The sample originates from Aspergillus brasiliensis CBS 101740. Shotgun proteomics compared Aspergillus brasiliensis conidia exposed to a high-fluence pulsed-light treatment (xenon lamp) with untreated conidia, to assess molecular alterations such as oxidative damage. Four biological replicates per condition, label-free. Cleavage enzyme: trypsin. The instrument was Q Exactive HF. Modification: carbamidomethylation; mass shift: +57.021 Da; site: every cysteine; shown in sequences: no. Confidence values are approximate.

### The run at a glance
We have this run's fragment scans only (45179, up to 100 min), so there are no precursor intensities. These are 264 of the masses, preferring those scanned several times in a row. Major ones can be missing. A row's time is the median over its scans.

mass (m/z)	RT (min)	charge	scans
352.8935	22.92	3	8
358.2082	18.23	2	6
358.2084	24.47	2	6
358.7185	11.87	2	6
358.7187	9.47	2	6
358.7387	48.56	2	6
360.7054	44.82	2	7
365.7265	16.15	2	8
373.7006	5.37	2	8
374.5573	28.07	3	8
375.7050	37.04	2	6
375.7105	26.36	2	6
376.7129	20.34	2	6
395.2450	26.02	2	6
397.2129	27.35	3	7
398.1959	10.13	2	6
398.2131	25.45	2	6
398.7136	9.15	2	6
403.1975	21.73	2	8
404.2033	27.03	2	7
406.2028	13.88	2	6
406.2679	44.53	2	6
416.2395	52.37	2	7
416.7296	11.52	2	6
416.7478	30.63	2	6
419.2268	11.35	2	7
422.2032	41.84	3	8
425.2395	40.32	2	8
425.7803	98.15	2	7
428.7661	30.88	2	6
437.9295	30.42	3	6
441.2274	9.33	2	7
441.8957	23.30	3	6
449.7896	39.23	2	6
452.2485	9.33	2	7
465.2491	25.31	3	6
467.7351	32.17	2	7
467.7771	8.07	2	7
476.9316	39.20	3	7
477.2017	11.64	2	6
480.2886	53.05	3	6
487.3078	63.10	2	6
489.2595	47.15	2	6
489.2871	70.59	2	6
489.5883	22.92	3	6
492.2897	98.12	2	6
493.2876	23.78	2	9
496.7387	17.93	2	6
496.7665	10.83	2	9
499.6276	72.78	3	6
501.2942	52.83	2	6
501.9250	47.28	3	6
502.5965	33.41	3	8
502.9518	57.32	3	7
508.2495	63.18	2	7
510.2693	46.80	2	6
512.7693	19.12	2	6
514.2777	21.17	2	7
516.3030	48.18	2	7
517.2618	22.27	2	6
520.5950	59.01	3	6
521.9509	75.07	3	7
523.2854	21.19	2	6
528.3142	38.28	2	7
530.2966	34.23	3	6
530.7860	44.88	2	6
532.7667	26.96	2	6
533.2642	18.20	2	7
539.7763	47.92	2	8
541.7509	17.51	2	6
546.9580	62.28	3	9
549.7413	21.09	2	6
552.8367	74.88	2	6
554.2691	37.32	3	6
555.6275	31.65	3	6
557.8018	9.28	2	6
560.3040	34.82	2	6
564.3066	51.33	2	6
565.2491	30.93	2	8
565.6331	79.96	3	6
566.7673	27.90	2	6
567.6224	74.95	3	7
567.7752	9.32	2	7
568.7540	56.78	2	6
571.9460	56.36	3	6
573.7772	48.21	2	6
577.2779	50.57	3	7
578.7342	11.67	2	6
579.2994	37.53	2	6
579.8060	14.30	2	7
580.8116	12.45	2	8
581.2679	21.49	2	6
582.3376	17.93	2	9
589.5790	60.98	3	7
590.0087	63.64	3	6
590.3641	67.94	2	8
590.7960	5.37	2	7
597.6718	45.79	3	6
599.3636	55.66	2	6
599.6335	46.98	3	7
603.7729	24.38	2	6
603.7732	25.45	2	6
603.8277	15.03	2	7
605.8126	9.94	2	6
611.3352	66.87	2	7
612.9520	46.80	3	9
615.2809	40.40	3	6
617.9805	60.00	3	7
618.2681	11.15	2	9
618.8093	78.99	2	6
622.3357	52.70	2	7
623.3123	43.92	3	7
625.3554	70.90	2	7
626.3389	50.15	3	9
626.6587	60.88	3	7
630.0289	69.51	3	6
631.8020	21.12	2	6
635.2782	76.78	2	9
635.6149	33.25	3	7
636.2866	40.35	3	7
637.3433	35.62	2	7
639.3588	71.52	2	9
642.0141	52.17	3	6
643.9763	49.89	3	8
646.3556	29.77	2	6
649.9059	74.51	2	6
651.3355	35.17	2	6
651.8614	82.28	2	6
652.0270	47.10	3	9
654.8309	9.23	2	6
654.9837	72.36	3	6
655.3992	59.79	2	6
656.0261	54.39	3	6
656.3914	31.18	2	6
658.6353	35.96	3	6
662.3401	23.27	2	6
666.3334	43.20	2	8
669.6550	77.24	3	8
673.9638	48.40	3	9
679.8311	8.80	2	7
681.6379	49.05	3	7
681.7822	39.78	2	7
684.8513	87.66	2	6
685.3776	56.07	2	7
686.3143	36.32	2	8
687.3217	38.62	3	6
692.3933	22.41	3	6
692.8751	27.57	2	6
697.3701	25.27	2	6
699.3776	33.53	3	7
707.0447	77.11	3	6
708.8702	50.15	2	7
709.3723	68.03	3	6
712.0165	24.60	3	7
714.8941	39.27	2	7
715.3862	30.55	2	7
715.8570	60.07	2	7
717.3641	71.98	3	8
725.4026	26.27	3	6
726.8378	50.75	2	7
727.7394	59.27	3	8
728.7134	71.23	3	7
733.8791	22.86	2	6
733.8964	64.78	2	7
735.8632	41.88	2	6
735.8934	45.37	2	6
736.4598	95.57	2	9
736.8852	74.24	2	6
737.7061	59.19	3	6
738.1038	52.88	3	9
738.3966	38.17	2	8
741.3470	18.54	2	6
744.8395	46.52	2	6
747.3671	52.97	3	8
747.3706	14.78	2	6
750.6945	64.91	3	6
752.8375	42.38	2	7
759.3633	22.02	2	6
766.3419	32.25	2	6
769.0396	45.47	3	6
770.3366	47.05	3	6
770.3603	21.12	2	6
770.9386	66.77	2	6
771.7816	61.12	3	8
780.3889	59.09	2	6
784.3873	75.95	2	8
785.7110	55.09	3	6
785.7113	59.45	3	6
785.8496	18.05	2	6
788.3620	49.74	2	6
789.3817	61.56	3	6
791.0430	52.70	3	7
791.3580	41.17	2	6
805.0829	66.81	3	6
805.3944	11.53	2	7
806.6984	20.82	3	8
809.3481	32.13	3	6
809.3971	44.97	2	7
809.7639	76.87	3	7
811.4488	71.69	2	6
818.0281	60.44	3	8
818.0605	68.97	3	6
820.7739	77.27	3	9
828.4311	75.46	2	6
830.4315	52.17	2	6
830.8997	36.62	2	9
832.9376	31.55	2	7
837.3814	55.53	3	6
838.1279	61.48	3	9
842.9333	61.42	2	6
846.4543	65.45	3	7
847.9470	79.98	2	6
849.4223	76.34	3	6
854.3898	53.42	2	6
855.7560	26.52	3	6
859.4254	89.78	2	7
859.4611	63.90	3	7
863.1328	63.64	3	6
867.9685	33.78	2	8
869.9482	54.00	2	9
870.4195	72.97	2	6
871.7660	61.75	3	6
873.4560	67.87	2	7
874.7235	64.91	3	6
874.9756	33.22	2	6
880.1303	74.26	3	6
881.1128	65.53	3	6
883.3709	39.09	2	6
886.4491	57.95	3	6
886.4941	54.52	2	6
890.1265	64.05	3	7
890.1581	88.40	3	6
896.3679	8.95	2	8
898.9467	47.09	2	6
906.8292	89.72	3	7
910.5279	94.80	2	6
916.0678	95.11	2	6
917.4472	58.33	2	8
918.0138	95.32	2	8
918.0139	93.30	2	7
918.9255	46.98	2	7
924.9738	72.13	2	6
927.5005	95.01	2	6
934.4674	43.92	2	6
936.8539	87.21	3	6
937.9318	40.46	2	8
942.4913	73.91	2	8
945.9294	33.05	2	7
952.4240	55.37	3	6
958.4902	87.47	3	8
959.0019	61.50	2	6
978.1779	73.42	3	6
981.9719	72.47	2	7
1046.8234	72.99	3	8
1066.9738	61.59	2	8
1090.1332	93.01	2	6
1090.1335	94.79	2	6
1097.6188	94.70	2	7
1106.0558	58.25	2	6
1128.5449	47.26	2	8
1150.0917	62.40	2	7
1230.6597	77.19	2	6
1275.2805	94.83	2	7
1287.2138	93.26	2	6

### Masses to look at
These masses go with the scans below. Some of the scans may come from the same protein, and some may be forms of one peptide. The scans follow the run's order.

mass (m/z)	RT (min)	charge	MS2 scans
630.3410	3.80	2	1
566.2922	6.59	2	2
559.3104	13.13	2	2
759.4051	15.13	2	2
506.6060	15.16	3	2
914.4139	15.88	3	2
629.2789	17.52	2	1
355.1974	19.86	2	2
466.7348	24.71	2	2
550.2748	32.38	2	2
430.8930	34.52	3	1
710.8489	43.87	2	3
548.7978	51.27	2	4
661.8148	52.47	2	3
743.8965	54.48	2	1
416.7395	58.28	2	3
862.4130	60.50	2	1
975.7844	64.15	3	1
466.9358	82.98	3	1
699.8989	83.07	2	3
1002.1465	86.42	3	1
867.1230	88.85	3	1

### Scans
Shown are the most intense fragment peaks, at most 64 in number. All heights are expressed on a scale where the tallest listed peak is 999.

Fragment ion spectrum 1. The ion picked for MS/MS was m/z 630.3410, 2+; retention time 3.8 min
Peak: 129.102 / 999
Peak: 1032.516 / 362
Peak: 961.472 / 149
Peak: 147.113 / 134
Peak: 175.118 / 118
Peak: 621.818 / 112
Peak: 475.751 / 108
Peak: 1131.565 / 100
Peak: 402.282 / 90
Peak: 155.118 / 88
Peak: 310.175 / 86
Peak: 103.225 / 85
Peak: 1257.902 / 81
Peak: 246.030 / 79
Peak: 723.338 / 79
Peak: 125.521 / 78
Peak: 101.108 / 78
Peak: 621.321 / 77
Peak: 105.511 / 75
Ion assignments:
y1 +K 147.113
y2 +Y 310.175
y9 961.472
y10 +A 1032.516
y11 +V 1131.565
b10^2 475.751
y1-18 129.102
a1 101.108
precursor-17^2 621.818
First choice: KVAATAAHEAYK
Probability correct: 90%

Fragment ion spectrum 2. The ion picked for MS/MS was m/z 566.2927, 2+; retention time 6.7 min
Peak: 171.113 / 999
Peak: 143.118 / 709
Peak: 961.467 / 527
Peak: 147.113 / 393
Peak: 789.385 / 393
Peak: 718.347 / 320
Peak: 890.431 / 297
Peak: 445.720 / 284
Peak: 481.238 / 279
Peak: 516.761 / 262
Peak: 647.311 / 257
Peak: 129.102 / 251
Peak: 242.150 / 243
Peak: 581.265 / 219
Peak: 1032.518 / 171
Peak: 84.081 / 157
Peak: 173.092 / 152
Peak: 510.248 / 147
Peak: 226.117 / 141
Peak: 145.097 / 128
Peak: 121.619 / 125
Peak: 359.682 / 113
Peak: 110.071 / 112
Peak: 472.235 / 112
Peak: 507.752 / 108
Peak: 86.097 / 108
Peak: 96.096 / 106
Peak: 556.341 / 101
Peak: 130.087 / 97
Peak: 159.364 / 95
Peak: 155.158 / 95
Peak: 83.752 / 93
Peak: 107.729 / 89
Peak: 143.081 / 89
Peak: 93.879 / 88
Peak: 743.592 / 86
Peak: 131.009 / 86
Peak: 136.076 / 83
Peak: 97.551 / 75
Relative to scan 1, the neutral mass is about 128.10 Da lighter. Shared peaks include scan 1's y1, y9 and y10.
Ion assignments:
y1 +K 147.113
y4 +EAY 510.248
y5 +H 647.311
y6 +A 718.347
y6^2 359.682
y7 +A 789.385
y8 +T 890.431
y8^2 445.720
y9 +A 961.467
y9^2 481.238
y10 +A 1032.518
y10^2 516.761
b2 +VA 171.113
b3 +A 242.150
y1-18 129.102
y1-17 130.087
y9-18^2 472.235
y10-18^2 507.752
a2 143.118
internal AA 143.081
internal AT-28 145.097
internal AT 173.092
immonium K-17 84.081
immonium H 110.071
immonium Y 136.076
First choice: VAATAAHEAYK
Probability correct: 99%

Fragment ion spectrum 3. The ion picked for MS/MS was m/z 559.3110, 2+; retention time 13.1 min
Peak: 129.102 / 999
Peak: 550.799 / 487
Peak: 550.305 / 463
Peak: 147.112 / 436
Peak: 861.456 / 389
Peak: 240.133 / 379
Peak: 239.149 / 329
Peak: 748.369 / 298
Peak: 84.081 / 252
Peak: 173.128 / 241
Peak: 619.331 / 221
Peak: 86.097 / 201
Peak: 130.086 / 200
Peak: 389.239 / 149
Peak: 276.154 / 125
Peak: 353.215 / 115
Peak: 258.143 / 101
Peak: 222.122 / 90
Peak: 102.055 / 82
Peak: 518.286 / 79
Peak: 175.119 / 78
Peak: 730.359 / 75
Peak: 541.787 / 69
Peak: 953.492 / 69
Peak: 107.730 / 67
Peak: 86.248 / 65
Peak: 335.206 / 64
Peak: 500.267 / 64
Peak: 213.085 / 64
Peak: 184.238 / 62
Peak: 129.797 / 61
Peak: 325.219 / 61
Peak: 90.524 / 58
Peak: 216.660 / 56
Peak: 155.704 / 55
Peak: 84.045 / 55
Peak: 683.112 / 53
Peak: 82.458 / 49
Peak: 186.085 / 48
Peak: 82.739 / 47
Ion assignments:
y1 +K 147.112
y2 +E 276.154
y3 +L 389.239
y4 +E 518.286
y5 +T 619.331
y6 +E 748.369
y7 +I 861.456
y1-18 129.102
y1-17 130.086
y2-18 258.143
y4-18 500.267
y6-18 730.359
b2-18 239.149
b2-17 240.133
b3-17 353.215
b8-18 953.492
precursor-18^2 550.305
precursor-17^2 550.799
immonium E-18 84.045
immonium K-17 84.081
immonium L/I 86.097
immonium E 102.055
First choice: QKIETELEK
Probability correct: 99%

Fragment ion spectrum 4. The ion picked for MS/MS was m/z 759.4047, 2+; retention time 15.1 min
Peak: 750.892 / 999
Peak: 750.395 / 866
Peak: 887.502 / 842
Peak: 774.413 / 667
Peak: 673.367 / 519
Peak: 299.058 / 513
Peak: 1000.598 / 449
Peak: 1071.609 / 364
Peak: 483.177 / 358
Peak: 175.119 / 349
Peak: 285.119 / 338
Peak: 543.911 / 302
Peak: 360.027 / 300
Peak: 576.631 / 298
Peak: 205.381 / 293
Ion assignments:
y1 +R 175.119
y7 673.367
y8 +T 774.413
y9 +L 887.502
y10 +L 1000.598
y11 +A 1071.609
b3-18 285.119
precursor-18^2 750.395
precursor-17^2 750.892
First choice: QSSGSALLTGNAGAKR
Probability correct: 90%

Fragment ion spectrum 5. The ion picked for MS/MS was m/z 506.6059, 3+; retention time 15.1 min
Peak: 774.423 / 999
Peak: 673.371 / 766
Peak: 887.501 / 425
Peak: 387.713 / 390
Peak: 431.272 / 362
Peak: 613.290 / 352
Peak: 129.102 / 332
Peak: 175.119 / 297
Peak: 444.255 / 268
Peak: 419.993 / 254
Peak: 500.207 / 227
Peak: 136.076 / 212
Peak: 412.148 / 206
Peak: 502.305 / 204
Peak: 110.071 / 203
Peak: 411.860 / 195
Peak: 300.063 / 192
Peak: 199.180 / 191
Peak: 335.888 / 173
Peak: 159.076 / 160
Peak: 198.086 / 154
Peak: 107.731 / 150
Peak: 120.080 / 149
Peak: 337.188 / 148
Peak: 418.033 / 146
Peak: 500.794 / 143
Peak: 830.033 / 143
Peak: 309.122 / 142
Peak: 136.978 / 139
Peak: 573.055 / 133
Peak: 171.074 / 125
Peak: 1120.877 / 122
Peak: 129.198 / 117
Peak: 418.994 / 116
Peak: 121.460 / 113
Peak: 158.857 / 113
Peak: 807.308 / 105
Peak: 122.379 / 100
Same neutral mass as scan 4, at another charge and at about the same time. The peaks in common include that scan's y1, y7, y8 and y9.
Ion assignments:
y1 +R 175.119
y4 +GAK 431.272
y5 +A 502.305
y7 +GN 673.371
y7^2 337.188
y8 +T 774.423
y8^2 387.713
y9 +L 887.501
y9^2 444.255
y10^2 +L 500.794
b2-18 198.086
b6-18 500.207
b7-18 613.290
internal SA 159.076
First choice: QSSGSALLTGNAGAKR
Probability correct: 90%

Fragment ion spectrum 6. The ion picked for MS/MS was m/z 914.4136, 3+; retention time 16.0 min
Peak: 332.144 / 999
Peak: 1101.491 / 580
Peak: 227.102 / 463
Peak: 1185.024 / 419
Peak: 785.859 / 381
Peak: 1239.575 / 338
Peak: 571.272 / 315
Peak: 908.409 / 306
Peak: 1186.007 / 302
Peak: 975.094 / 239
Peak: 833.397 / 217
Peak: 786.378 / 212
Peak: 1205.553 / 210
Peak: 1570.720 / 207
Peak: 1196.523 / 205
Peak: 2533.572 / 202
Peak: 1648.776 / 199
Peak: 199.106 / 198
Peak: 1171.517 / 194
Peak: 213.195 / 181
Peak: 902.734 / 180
Ion assignments:
y3 +PES 332.144
y6 +PAA 571.272
y15 1570.720
y15^2 785.859
y23^2 1185.024
b11 1171.517
b23^2 1205.553
b4-17^2 227.102
b23-18^2 1196.523
precursor-18^3 908.409
First choice: EDKPEEETAAAP[+15.9949]EDKGEEAKPAAPES
Probability correct: 20%
Close rivals: EDKPEEETAAAPEDKGEEAKP[+15.9949]AAPES - 10%

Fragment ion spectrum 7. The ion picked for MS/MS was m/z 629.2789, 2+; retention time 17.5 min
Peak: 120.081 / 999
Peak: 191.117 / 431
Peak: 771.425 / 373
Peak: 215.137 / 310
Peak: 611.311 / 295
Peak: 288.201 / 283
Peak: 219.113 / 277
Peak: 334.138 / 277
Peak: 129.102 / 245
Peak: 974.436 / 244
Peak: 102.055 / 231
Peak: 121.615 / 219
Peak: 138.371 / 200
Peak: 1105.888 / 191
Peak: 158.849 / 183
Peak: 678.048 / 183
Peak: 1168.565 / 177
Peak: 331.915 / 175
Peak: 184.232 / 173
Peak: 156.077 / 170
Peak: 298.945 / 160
Ion assignments: -
First choice: none found

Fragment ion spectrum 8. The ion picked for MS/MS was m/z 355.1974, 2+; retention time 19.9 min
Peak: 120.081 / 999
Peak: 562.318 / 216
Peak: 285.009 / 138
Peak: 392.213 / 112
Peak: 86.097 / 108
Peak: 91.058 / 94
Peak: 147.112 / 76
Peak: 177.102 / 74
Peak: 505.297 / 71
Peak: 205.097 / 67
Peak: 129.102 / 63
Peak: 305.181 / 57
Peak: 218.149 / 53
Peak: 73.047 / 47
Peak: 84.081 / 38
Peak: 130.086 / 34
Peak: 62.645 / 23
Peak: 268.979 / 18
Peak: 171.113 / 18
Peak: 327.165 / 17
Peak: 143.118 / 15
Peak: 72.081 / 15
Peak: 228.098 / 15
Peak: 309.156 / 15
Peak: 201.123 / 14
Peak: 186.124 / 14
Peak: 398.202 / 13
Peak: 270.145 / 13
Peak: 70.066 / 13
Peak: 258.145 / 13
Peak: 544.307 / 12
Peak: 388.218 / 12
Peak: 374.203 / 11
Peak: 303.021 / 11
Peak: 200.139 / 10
Ion assignments:
y1 +K 147.112
y2 +A 218.149
y3 +S 305.181
y4 +S 392.213
y5 +L 505.297
y6 +G 562.318
b2 +FG 205.097
y1-18 129.102
y1-17 130.086
y2-18 200.139
y2-17 201.123
y4-18 374.203
y6-18 544.307
a2 177.102
internal GL-28 143.118
internal GL 171.113
internal GLS 258.145
immonium K-17 84.081
immonium L/I 86.097
immonium F 120.081
First choice: FGLSSAK
Probability correct: 99%

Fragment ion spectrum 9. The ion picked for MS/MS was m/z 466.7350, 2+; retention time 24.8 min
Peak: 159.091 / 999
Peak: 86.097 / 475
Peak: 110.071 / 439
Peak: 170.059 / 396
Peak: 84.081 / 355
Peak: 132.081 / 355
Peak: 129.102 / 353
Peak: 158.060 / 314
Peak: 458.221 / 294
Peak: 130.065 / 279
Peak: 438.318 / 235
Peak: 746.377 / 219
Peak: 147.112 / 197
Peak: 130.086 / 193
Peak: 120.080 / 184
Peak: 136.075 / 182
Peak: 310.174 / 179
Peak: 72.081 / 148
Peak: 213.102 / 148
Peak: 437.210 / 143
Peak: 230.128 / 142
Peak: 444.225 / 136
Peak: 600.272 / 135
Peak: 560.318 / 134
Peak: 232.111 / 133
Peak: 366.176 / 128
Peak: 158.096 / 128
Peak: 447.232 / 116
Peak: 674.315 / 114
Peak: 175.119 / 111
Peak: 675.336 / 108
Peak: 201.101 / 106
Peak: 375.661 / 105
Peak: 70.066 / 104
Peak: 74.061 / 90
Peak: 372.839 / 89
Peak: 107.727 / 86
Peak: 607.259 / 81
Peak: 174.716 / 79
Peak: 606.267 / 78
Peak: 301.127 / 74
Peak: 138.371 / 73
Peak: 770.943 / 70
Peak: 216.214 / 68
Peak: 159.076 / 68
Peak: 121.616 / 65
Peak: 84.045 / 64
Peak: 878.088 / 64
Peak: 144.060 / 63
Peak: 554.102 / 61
Ion assignments:
y1 +K 147.112
y2 +Y 310.174
y3 +H 447.232
y4 +L 560.318
y5 +D 675.336
y6 +A 746.377
y1-18 129.102
y1-17 130.086
a2 230.128
precursor-17^2 458.221
internal HY 301.127
internal DLH 366.176
internal ADLH 437.210
immonium K-17 84.081
immonium L/I 86.097
immonium H 110.071
immonium Y 136.075
immonium W 159.091
First choice: WADLHYK
Probability correct: 99%

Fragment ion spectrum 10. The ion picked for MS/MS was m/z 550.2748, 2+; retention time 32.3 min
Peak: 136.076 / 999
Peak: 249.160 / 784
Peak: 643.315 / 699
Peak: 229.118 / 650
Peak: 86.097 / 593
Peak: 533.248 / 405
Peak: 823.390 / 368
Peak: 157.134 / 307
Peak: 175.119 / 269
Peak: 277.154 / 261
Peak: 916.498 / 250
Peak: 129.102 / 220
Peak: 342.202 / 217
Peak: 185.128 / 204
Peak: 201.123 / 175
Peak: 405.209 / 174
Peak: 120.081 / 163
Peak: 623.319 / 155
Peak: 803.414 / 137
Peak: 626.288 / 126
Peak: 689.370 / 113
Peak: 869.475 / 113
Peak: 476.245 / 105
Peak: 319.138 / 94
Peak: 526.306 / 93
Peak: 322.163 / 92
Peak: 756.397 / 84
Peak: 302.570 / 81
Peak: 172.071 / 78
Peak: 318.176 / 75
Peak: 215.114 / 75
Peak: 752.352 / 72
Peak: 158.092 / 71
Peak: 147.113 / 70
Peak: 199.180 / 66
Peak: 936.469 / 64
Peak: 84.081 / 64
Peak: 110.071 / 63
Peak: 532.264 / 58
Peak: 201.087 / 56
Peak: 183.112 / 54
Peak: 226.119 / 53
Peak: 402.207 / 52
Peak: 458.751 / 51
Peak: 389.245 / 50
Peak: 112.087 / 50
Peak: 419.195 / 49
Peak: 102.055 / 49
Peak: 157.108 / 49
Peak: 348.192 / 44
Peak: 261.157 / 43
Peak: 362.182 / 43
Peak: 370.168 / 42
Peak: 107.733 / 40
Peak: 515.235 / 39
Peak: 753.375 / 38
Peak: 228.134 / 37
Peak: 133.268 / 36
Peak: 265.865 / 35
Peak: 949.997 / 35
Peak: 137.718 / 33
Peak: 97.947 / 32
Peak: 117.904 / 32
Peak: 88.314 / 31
Ion assignments:
y1 +K 147.113
y2 +N 261.157
y3 +G 318.176
y4 +S 405.209
y5 +A 476.245
y6 +F 623.319
y7 +E 752.352
y8 +A 823.390
y9 +L 936.469
b2 +YL 277.154
b3 +A 348.192
y1-18 129.102
a2 249.160
internal GN 172.071
internal AE 201.087
internal AEFA 419.195
immonium K-17 84.081
immonium L/I 86.097
immonium E 102.055
immonium F 120.081
immonium Y 136.076
First choice: YLAEFASGNK
Probability correct: 99%
Likely also present: AILNYHLTR [z=2] - y1 175.119, b2 185.128, y4 526.306, y5 689.370, y6 803.414, y7 916.498

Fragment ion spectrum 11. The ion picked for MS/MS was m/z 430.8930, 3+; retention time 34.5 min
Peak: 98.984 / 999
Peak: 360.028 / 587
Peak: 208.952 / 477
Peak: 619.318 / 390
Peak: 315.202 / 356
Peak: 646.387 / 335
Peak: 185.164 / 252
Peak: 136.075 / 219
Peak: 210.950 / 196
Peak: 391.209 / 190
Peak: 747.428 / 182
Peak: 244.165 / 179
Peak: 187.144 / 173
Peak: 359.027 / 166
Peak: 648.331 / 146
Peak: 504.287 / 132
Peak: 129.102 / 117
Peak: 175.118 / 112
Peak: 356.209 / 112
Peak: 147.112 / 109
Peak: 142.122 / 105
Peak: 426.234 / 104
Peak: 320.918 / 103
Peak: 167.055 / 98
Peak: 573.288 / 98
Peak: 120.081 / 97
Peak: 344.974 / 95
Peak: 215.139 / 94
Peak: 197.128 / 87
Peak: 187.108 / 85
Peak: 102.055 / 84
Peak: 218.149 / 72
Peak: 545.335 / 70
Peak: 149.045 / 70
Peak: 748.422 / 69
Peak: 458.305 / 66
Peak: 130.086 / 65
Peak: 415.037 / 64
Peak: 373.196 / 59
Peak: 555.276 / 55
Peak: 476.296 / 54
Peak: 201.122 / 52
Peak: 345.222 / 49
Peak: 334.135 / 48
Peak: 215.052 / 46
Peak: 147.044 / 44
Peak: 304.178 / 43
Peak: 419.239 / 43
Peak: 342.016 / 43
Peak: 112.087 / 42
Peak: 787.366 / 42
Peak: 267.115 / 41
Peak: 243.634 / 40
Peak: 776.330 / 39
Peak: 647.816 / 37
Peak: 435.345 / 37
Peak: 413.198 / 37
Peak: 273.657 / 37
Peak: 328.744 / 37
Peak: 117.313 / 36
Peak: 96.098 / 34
Ion assignments:
y1 +K 147.112
y2 +A 218.149
y3 +P 315.202
y5 +EE 573.288
b2 +RF 304.178
b3 +S 391.209
b4 +L 504.287
b5 +D 619.318
y1-18 129.102
y1-17 130.086
y2-17 201.122
y4-18 426.234
y5-18 555.276
b3-18 373.196
a4 476.296
immonium E 102.055
immonium R-17 112.087
immonium F 120.081
First choice: RFSLDVEEPAK
Probability correct: 99%
Likely also present: LTTSLGLR [z=2] - y1 175.118, b2 215.139, y3 345.222, y4 458.305, y5 545.335, y6 646.387

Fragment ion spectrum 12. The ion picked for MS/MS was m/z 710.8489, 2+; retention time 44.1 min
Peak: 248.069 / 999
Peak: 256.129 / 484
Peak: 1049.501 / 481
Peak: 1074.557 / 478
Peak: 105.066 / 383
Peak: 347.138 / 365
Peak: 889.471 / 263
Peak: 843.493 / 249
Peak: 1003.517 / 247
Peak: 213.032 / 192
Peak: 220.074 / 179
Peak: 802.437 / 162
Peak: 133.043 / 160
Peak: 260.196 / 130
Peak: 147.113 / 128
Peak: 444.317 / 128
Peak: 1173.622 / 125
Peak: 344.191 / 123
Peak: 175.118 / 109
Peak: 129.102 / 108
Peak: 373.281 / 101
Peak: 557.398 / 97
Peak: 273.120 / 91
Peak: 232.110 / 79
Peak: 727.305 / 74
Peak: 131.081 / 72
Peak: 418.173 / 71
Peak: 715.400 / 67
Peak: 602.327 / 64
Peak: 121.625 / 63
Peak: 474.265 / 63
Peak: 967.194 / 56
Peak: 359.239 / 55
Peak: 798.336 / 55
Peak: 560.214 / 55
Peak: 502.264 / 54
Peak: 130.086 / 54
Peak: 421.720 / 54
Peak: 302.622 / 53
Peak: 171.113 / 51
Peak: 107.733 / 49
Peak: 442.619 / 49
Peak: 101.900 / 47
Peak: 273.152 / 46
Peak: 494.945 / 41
Ion assignments:
y1 +R 175.118
y3 +LA 359.239
y4 +D 474.265
y5 +Q 602.327
y6 +L 715.400
y7 +S 802.437
y8 +S 889.471
y9 +C 1049.501
b4 273.120
a2 131.081
internal VCS 347.138
immonium C(cam) 133.043
First choice: ASGGVCSSLQDLAR
Probability correct: 99%

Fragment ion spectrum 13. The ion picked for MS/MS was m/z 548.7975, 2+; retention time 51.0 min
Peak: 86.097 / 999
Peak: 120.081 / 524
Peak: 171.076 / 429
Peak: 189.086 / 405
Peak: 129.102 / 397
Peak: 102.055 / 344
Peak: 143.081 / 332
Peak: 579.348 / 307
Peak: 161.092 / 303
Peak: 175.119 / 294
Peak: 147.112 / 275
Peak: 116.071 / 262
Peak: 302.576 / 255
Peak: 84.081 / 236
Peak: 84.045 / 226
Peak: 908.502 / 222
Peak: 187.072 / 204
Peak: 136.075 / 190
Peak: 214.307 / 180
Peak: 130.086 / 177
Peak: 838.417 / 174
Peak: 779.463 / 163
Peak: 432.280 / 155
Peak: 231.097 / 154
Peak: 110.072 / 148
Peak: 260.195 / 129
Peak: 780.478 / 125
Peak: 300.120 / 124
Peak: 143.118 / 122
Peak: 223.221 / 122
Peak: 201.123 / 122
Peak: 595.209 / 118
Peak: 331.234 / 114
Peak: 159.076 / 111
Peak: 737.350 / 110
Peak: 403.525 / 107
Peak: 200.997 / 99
Ion assignments:
y1 +K 147.112
y2 +I 260.195
y3 +A 331.234
y4 +T 432.280
y5 +F 579.348
y7 +SI 779.463
y8 +E 908.502
b2 +ST 189.086
y1-18 129.102
y1-17 130.086
b2-18 171.076
b3-18 300.120
a2 161.092
internal SI 201.123
internal TE 231.097
immonium E-18 84.045
immonium K-17 84.081
immonium L/I 86.097
immonium E 102.055
immonium F 120.081
First choice: STESIFTAIK
Probability correct: 99%

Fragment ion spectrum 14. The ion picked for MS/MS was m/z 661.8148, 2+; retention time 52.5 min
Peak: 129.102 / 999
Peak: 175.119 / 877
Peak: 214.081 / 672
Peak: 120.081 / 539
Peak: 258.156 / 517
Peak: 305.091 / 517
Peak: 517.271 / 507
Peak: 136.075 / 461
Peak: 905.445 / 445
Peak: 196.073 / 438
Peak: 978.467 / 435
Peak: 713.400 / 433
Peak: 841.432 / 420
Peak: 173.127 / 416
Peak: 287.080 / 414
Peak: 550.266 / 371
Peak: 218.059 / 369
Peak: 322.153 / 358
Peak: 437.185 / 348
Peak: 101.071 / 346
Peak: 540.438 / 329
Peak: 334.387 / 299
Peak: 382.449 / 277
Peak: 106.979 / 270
Ion assignments:
y1 +R 175.119
y2 +M[+15.9949] 322.153
y3 +D 437.185
y4 +I 550.266
y7 +QNL 905.445
b2 +GC 218.059
b3 +S 305.091
y2-64 258.156
b3-18 287.080
immonium Q 101.071
First choice: GCSLQNLIDM[+15.9949]R
Probability correct: 99%

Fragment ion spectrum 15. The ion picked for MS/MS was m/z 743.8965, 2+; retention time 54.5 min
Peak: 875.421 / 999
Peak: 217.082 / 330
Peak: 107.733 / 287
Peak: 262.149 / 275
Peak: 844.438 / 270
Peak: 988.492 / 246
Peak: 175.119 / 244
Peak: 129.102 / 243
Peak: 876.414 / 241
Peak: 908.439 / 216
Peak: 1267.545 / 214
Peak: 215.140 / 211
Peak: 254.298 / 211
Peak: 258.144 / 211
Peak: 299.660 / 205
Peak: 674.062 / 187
Ion assignments:
y1 +R 175.119
y2 +S 262.149
y8 875.421
y9 +L 988.492
internal TGV 258.144
First choice: GALTGVLPNVSTDSR
Probability correct: 90%

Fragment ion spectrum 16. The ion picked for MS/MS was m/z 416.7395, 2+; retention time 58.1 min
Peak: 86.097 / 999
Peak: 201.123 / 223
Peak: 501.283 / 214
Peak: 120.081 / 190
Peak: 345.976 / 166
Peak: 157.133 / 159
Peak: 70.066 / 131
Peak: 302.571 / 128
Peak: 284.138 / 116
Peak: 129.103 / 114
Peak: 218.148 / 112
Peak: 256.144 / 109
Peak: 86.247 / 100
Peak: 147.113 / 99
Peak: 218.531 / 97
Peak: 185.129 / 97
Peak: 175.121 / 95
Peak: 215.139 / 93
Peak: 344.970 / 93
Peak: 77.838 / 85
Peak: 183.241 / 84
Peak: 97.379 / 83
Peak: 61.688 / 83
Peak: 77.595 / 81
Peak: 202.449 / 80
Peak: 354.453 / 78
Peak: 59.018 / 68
Ion assignments:
y1 +K 147.113
y2 +A 218.148
y4 +PW 501.283
b2 +IA 185.129
y1-18 129.103
y2-17 201.123
a2 157.133
internal PW-28 256.144
internal PW 284.138
immonium P 70.066
immonium L/I 86.097
immonium F 120.081
First choice: IAFPWAK
Probability correct: 45%

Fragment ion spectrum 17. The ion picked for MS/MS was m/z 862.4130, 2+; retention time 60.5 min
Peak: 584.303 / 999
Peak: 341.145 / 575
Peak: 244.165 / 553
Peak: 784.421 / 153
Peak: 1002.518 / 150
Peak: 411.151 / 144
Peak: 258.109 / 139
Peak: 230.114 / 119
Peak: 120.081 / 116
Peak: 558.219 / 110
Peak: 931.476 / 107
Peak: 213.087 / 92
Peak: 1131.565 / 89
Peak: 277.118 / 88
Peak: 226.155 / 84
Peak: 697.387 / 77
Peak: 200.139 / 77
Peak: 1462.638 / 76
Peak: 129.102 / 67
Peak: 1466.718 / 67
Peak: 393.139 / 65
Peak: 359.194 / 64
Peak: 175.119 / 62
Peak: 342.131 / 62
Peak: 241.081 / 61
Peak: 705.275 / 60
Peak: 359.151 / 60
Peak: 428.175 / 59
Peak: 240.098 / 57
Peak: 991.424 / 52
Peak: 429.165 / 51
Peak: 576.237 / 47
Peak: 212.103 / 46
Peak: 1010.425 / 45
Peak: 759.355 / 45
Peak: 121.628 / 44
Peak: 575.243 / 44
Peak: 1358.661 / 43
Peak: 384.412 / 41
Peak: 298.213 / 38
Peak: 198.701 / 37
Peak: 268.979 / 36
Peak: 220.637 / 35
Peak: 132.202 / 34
Ion assignments:
y2 +PK 244.165
y3 +D 359.194
y5 +PQ 584.303
y6 +I 697.387
y7 +S 784.421
y8 +F 931.476
y9 +A 1002.518
y10 +E 1131.565
y13 +TSF 1466.718
b2 +QE 258.109
b3 +T 359.151
y1-18 129.102
y2-18 226.155
b2-18 240.098
b2-17 241.081
b3-18 341.145
b3-17 342.131
b4-18 428.175
b4-17 429.165
b5-18 575.243
b5-17 576.237
b6-17 705.275
b9-17 1010.425
b13-18 1462.638
a2 230.114
internal DP 213.087
internal FE 277.118
immonium F 120.081
First choice: QETSFEAFSIPQDPK
Probability correct: 99%

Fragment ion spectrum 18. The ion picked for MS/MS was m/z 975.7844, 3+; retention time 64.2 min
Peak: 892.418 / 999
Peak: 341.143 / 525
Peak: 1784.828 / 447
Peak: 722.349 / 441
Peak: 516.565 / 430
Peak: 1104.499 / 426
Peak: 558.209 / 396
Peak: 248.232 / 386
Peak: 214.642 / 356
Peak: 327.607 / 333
Ion assignments:
y7 892.418
y9 +PD 1104.499
y12^2 +PKN 722.349
y15 +PQ[+0.9840]D 1784.828
b3-18 341.143
First choice: QETSFEAFSIPQ[+0.9840]DPKNPDGPQYNWK selected as M+1
Probability correct: 45%
Close rivals: QETSFEAFSIPQDPKN[+0.9840]PDGPQYNWK selected as M+1 - 15%

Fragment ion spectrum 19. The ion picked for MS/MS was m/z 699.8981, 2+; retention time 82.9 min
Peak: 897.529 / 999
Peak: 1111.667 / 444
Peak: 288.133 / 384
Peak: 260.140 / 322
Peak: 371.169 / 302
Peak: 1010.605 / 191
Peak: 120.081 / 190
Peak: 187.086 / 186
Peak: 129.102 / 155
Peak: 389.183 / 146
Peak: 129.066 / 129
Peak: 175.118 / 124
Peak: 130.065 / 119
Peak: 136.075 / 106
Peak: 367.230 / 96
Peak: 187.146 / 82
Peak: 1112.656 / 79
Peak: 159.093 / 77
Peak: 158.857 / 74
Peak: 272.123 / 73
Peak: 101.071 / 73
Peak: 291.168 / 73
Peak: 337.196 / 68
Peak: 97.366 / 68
Ion assignments:
y1 +R 175.118
y8 897.529
y9 +L 1010.605
y10 +T 1111.667
b2 +TW 288.133
b3 +T 389.183
b3-18 371.169
a2 260.140
internal PAVV 367.230
immonium W 159.093
First choice: TWTLPAVVWIGR
Probability correct: 90%

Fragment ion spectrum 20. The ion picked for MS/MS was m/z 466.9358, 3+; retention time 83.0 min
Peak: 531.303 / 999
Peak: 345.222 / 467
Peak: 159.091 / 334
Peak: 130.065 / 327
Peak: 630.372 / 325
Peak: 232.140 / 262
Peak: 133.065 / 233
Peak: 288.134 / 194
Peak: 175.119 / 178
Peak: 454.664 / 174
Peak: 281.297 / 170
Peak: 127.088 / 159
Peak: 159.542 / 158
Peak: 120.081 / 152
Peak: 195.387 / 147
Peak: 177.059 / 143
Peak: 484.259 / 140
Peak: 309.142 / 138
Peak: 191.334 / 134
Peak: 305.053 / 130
Ion assignments:
y1 +R 175.119
y2 +G 232.140
y3 +I 345.222
y4 +W 531.303
y5 +V 630.372
b2 +TW 288.134
b4-18 484.259
immonium W 159.091
First choice: TWTLPAVVWIGR
Probability correct: 99%

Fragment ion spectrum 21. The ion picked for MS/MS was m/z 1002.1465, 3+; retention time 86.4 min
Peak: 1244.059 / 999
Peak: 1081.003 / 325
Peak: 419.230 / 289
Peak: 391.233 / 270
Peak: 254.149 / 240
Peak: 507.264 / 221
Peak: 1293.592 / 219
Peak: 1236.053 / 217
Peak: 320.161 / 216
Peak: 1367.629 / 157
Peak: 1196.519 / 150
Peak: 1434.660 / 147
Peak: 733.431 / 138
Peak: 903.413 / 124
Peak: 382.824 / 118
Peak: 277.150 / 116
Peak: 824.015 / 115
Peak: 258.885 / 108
Ion assignments:
y5 507.264
y7 +LL 733.431
y13 1434.660
y22^2 1244.059
y23^2 +V 1293.592
b4 419.230
b11 1196.519
b3-18 254.149
a4 391.233
internal TAF 320.161
First choice: VTAFVPNDGCLNFIDENDEVLLAGFGR and a sodium ion in place of a proton (+21.982 Da), position not fixed by the fragments
Probability correct: 40%

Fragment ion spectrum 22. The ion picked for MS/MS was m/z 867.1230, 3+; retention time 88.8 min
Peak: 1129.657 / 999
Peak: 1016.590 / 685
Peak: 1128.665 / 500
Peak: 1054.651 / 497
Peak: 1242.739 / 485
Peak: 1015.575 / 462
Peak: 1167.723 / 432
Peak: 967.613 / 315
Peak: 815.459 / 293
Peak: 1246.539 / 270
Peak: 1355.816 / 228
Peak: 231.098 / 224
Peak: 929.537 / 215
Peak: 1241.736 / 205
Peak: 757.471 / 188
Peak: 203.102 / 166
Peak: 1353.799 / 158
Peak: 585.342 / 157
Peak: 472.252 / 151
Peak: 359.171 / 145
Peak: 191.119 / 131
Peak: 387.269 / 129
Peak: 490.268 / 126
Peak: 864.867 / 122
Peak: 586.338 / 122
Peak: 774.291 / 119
Ion assignments:
y7 757.471
y9 +PL 967.613
y10 +S 1054.651
y11 +I 1167.723
y12 +W 1353.799
b2 +TE 231.098
b12 1246.539
b7-18 774.291
a2 203.102
First choice: TETSEDEIAGNVWISPLLALELAK
Probability correct: 90%
Likely also present: AFGTLILSIEALDVLR [z=2] - y3 387.269, y7 815.459, y9 1015.575, y11 1241.736

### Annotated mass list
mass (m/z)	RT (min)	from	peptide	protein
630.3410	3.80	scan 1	KVAATAAHEAYK	14-3-3 domain-containing protein (A0A1L9UGE7)
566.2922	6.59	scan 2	VAATAAHEAYK	14-3-3 domain-containing protein (A0A1L9UGE7)
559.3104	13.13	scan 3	QKIETELEK	14-3-3 domain-containing protein (A0A1L9UGE7)
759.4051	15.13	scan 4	QSSGSALLTGNAGAKR	Nephrocystin 3-like N-terminal domain-containing protein (A0A1L9U5M6)
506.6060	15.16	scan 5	QSSGSALLTGNAGAKR	Nephrocystin 3-like N-terminal domain-containing protein (A0A1L9U5M6)
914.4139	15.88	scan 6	EDKPEEETAAAP[+15.9949]EDKGEEAKPAAPES (only a guess)	14-3-3 domain-containing protein (A0A1L9UGE7), if the peptide is right
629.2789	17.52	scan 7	unassigned	-
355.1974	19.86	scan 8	FGLSSAK	Nephrocystin 3-like N-terminal domain-containing protein (A0A1L9U5M6)
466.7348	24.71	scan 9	WADLHYK	40S ribosomal protein S23 (A0A1L9UR92)
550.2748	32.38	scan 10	YLAEFASGNK	14-3-3 domain-containing protein (A0A1L9UGE7)
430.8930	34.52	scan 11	RFSLDVEEPAK	Nephrocystin 3-like N-terminal domain-containing protein (A0A1L9U5M6)
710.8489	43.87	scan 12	ASGGVCSSLQDLAR	Beta-lactamase-related domain-containing protein (A0A1L9U3N7)
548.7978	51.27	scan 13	STESIFTAIK	Nephrocystin 3-like N-terminal domain-containing protein (A0A1L9U5M6)
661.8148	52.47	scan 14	GCSLQNLIDM[+15.9949]R	Beta-lactamase-related domain-containing protein (A0A1L9U3N7)
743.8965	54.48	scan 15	GALTGVLPNVSTDSR	FMN hydroxy acid dehydrogenase domain-containing protein (A0A1L9UE76)
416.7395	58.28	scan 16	IAFPWAK (only a guess)	Cell pattern formation-associated protein stuA (A0A1L9UG18), if the peptide is right
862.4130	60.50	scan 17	QETSFEAFSIPQDPK	Beta-lactamase-related domain-containing protein (A0A1L9U3N7)
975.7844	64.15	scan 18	QETSFEAFSIPQ[+0.9840]DPKNPDGPQYNWK selected as M+1 (only a guess)	Beta-lactamase-related domain-containing protein (A0A1L9U3N7), if the peptide is right
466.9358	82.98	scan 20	TWTLPAVVWIGR	Nephrocystin 3-like N-terminal domain-containing protein (A0A1L9U5M6)
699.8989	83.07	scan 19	TWTLPAVVWIGR	Nephrocystin 3-like N-terminal domain-containing protein (A0A1L9U5M6)
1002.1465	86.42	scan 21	VTAFVPNDGCLNFIDENDEVLLAGFGR with a sodium ion in place of a proton (+21.982 Da); the site is not settled (only a guess)	40S ribosomal protein S23 (A0A1L9UR92), if the peptide is right
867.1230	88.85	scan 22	TETSEDEIAGNVWISPLLALELAK	Cell pattern formation-associated protein stuA (A0A1L9UG18)

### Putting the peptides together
- Scans 1, 2, 3 and 10: 4 peptides of 14-3-3 domain-containing protein (ASPBRDRAFT_197436, A0A1L9UGE7). These scans cover residues 116-124, 160-169 and 171-182 of its 300 residues. Scan 6 may belong here too.
- Scans 4, 5, 8, 11, 13, 19 and 20: 5 peptides of Nephrocystin 3-like N-terminal domain-containing protein (ASPBRDRAFT_162737, A0A1L9U5M6). These scans cover residues 1712-1721, 1805-1816, 1938-1944, 1963-1973 and 1980-1995 of its 2001 residues.
- Scans 12, 14 and 17: 3 peptides of Beta-lactamase-related domain-containing protein (ASPBRDRAFT_49174, A0A1L9U3N7). These scans cover residues 34-48, 136-146 and 249-262 of its 380 residues. Scan 18 may belong here too.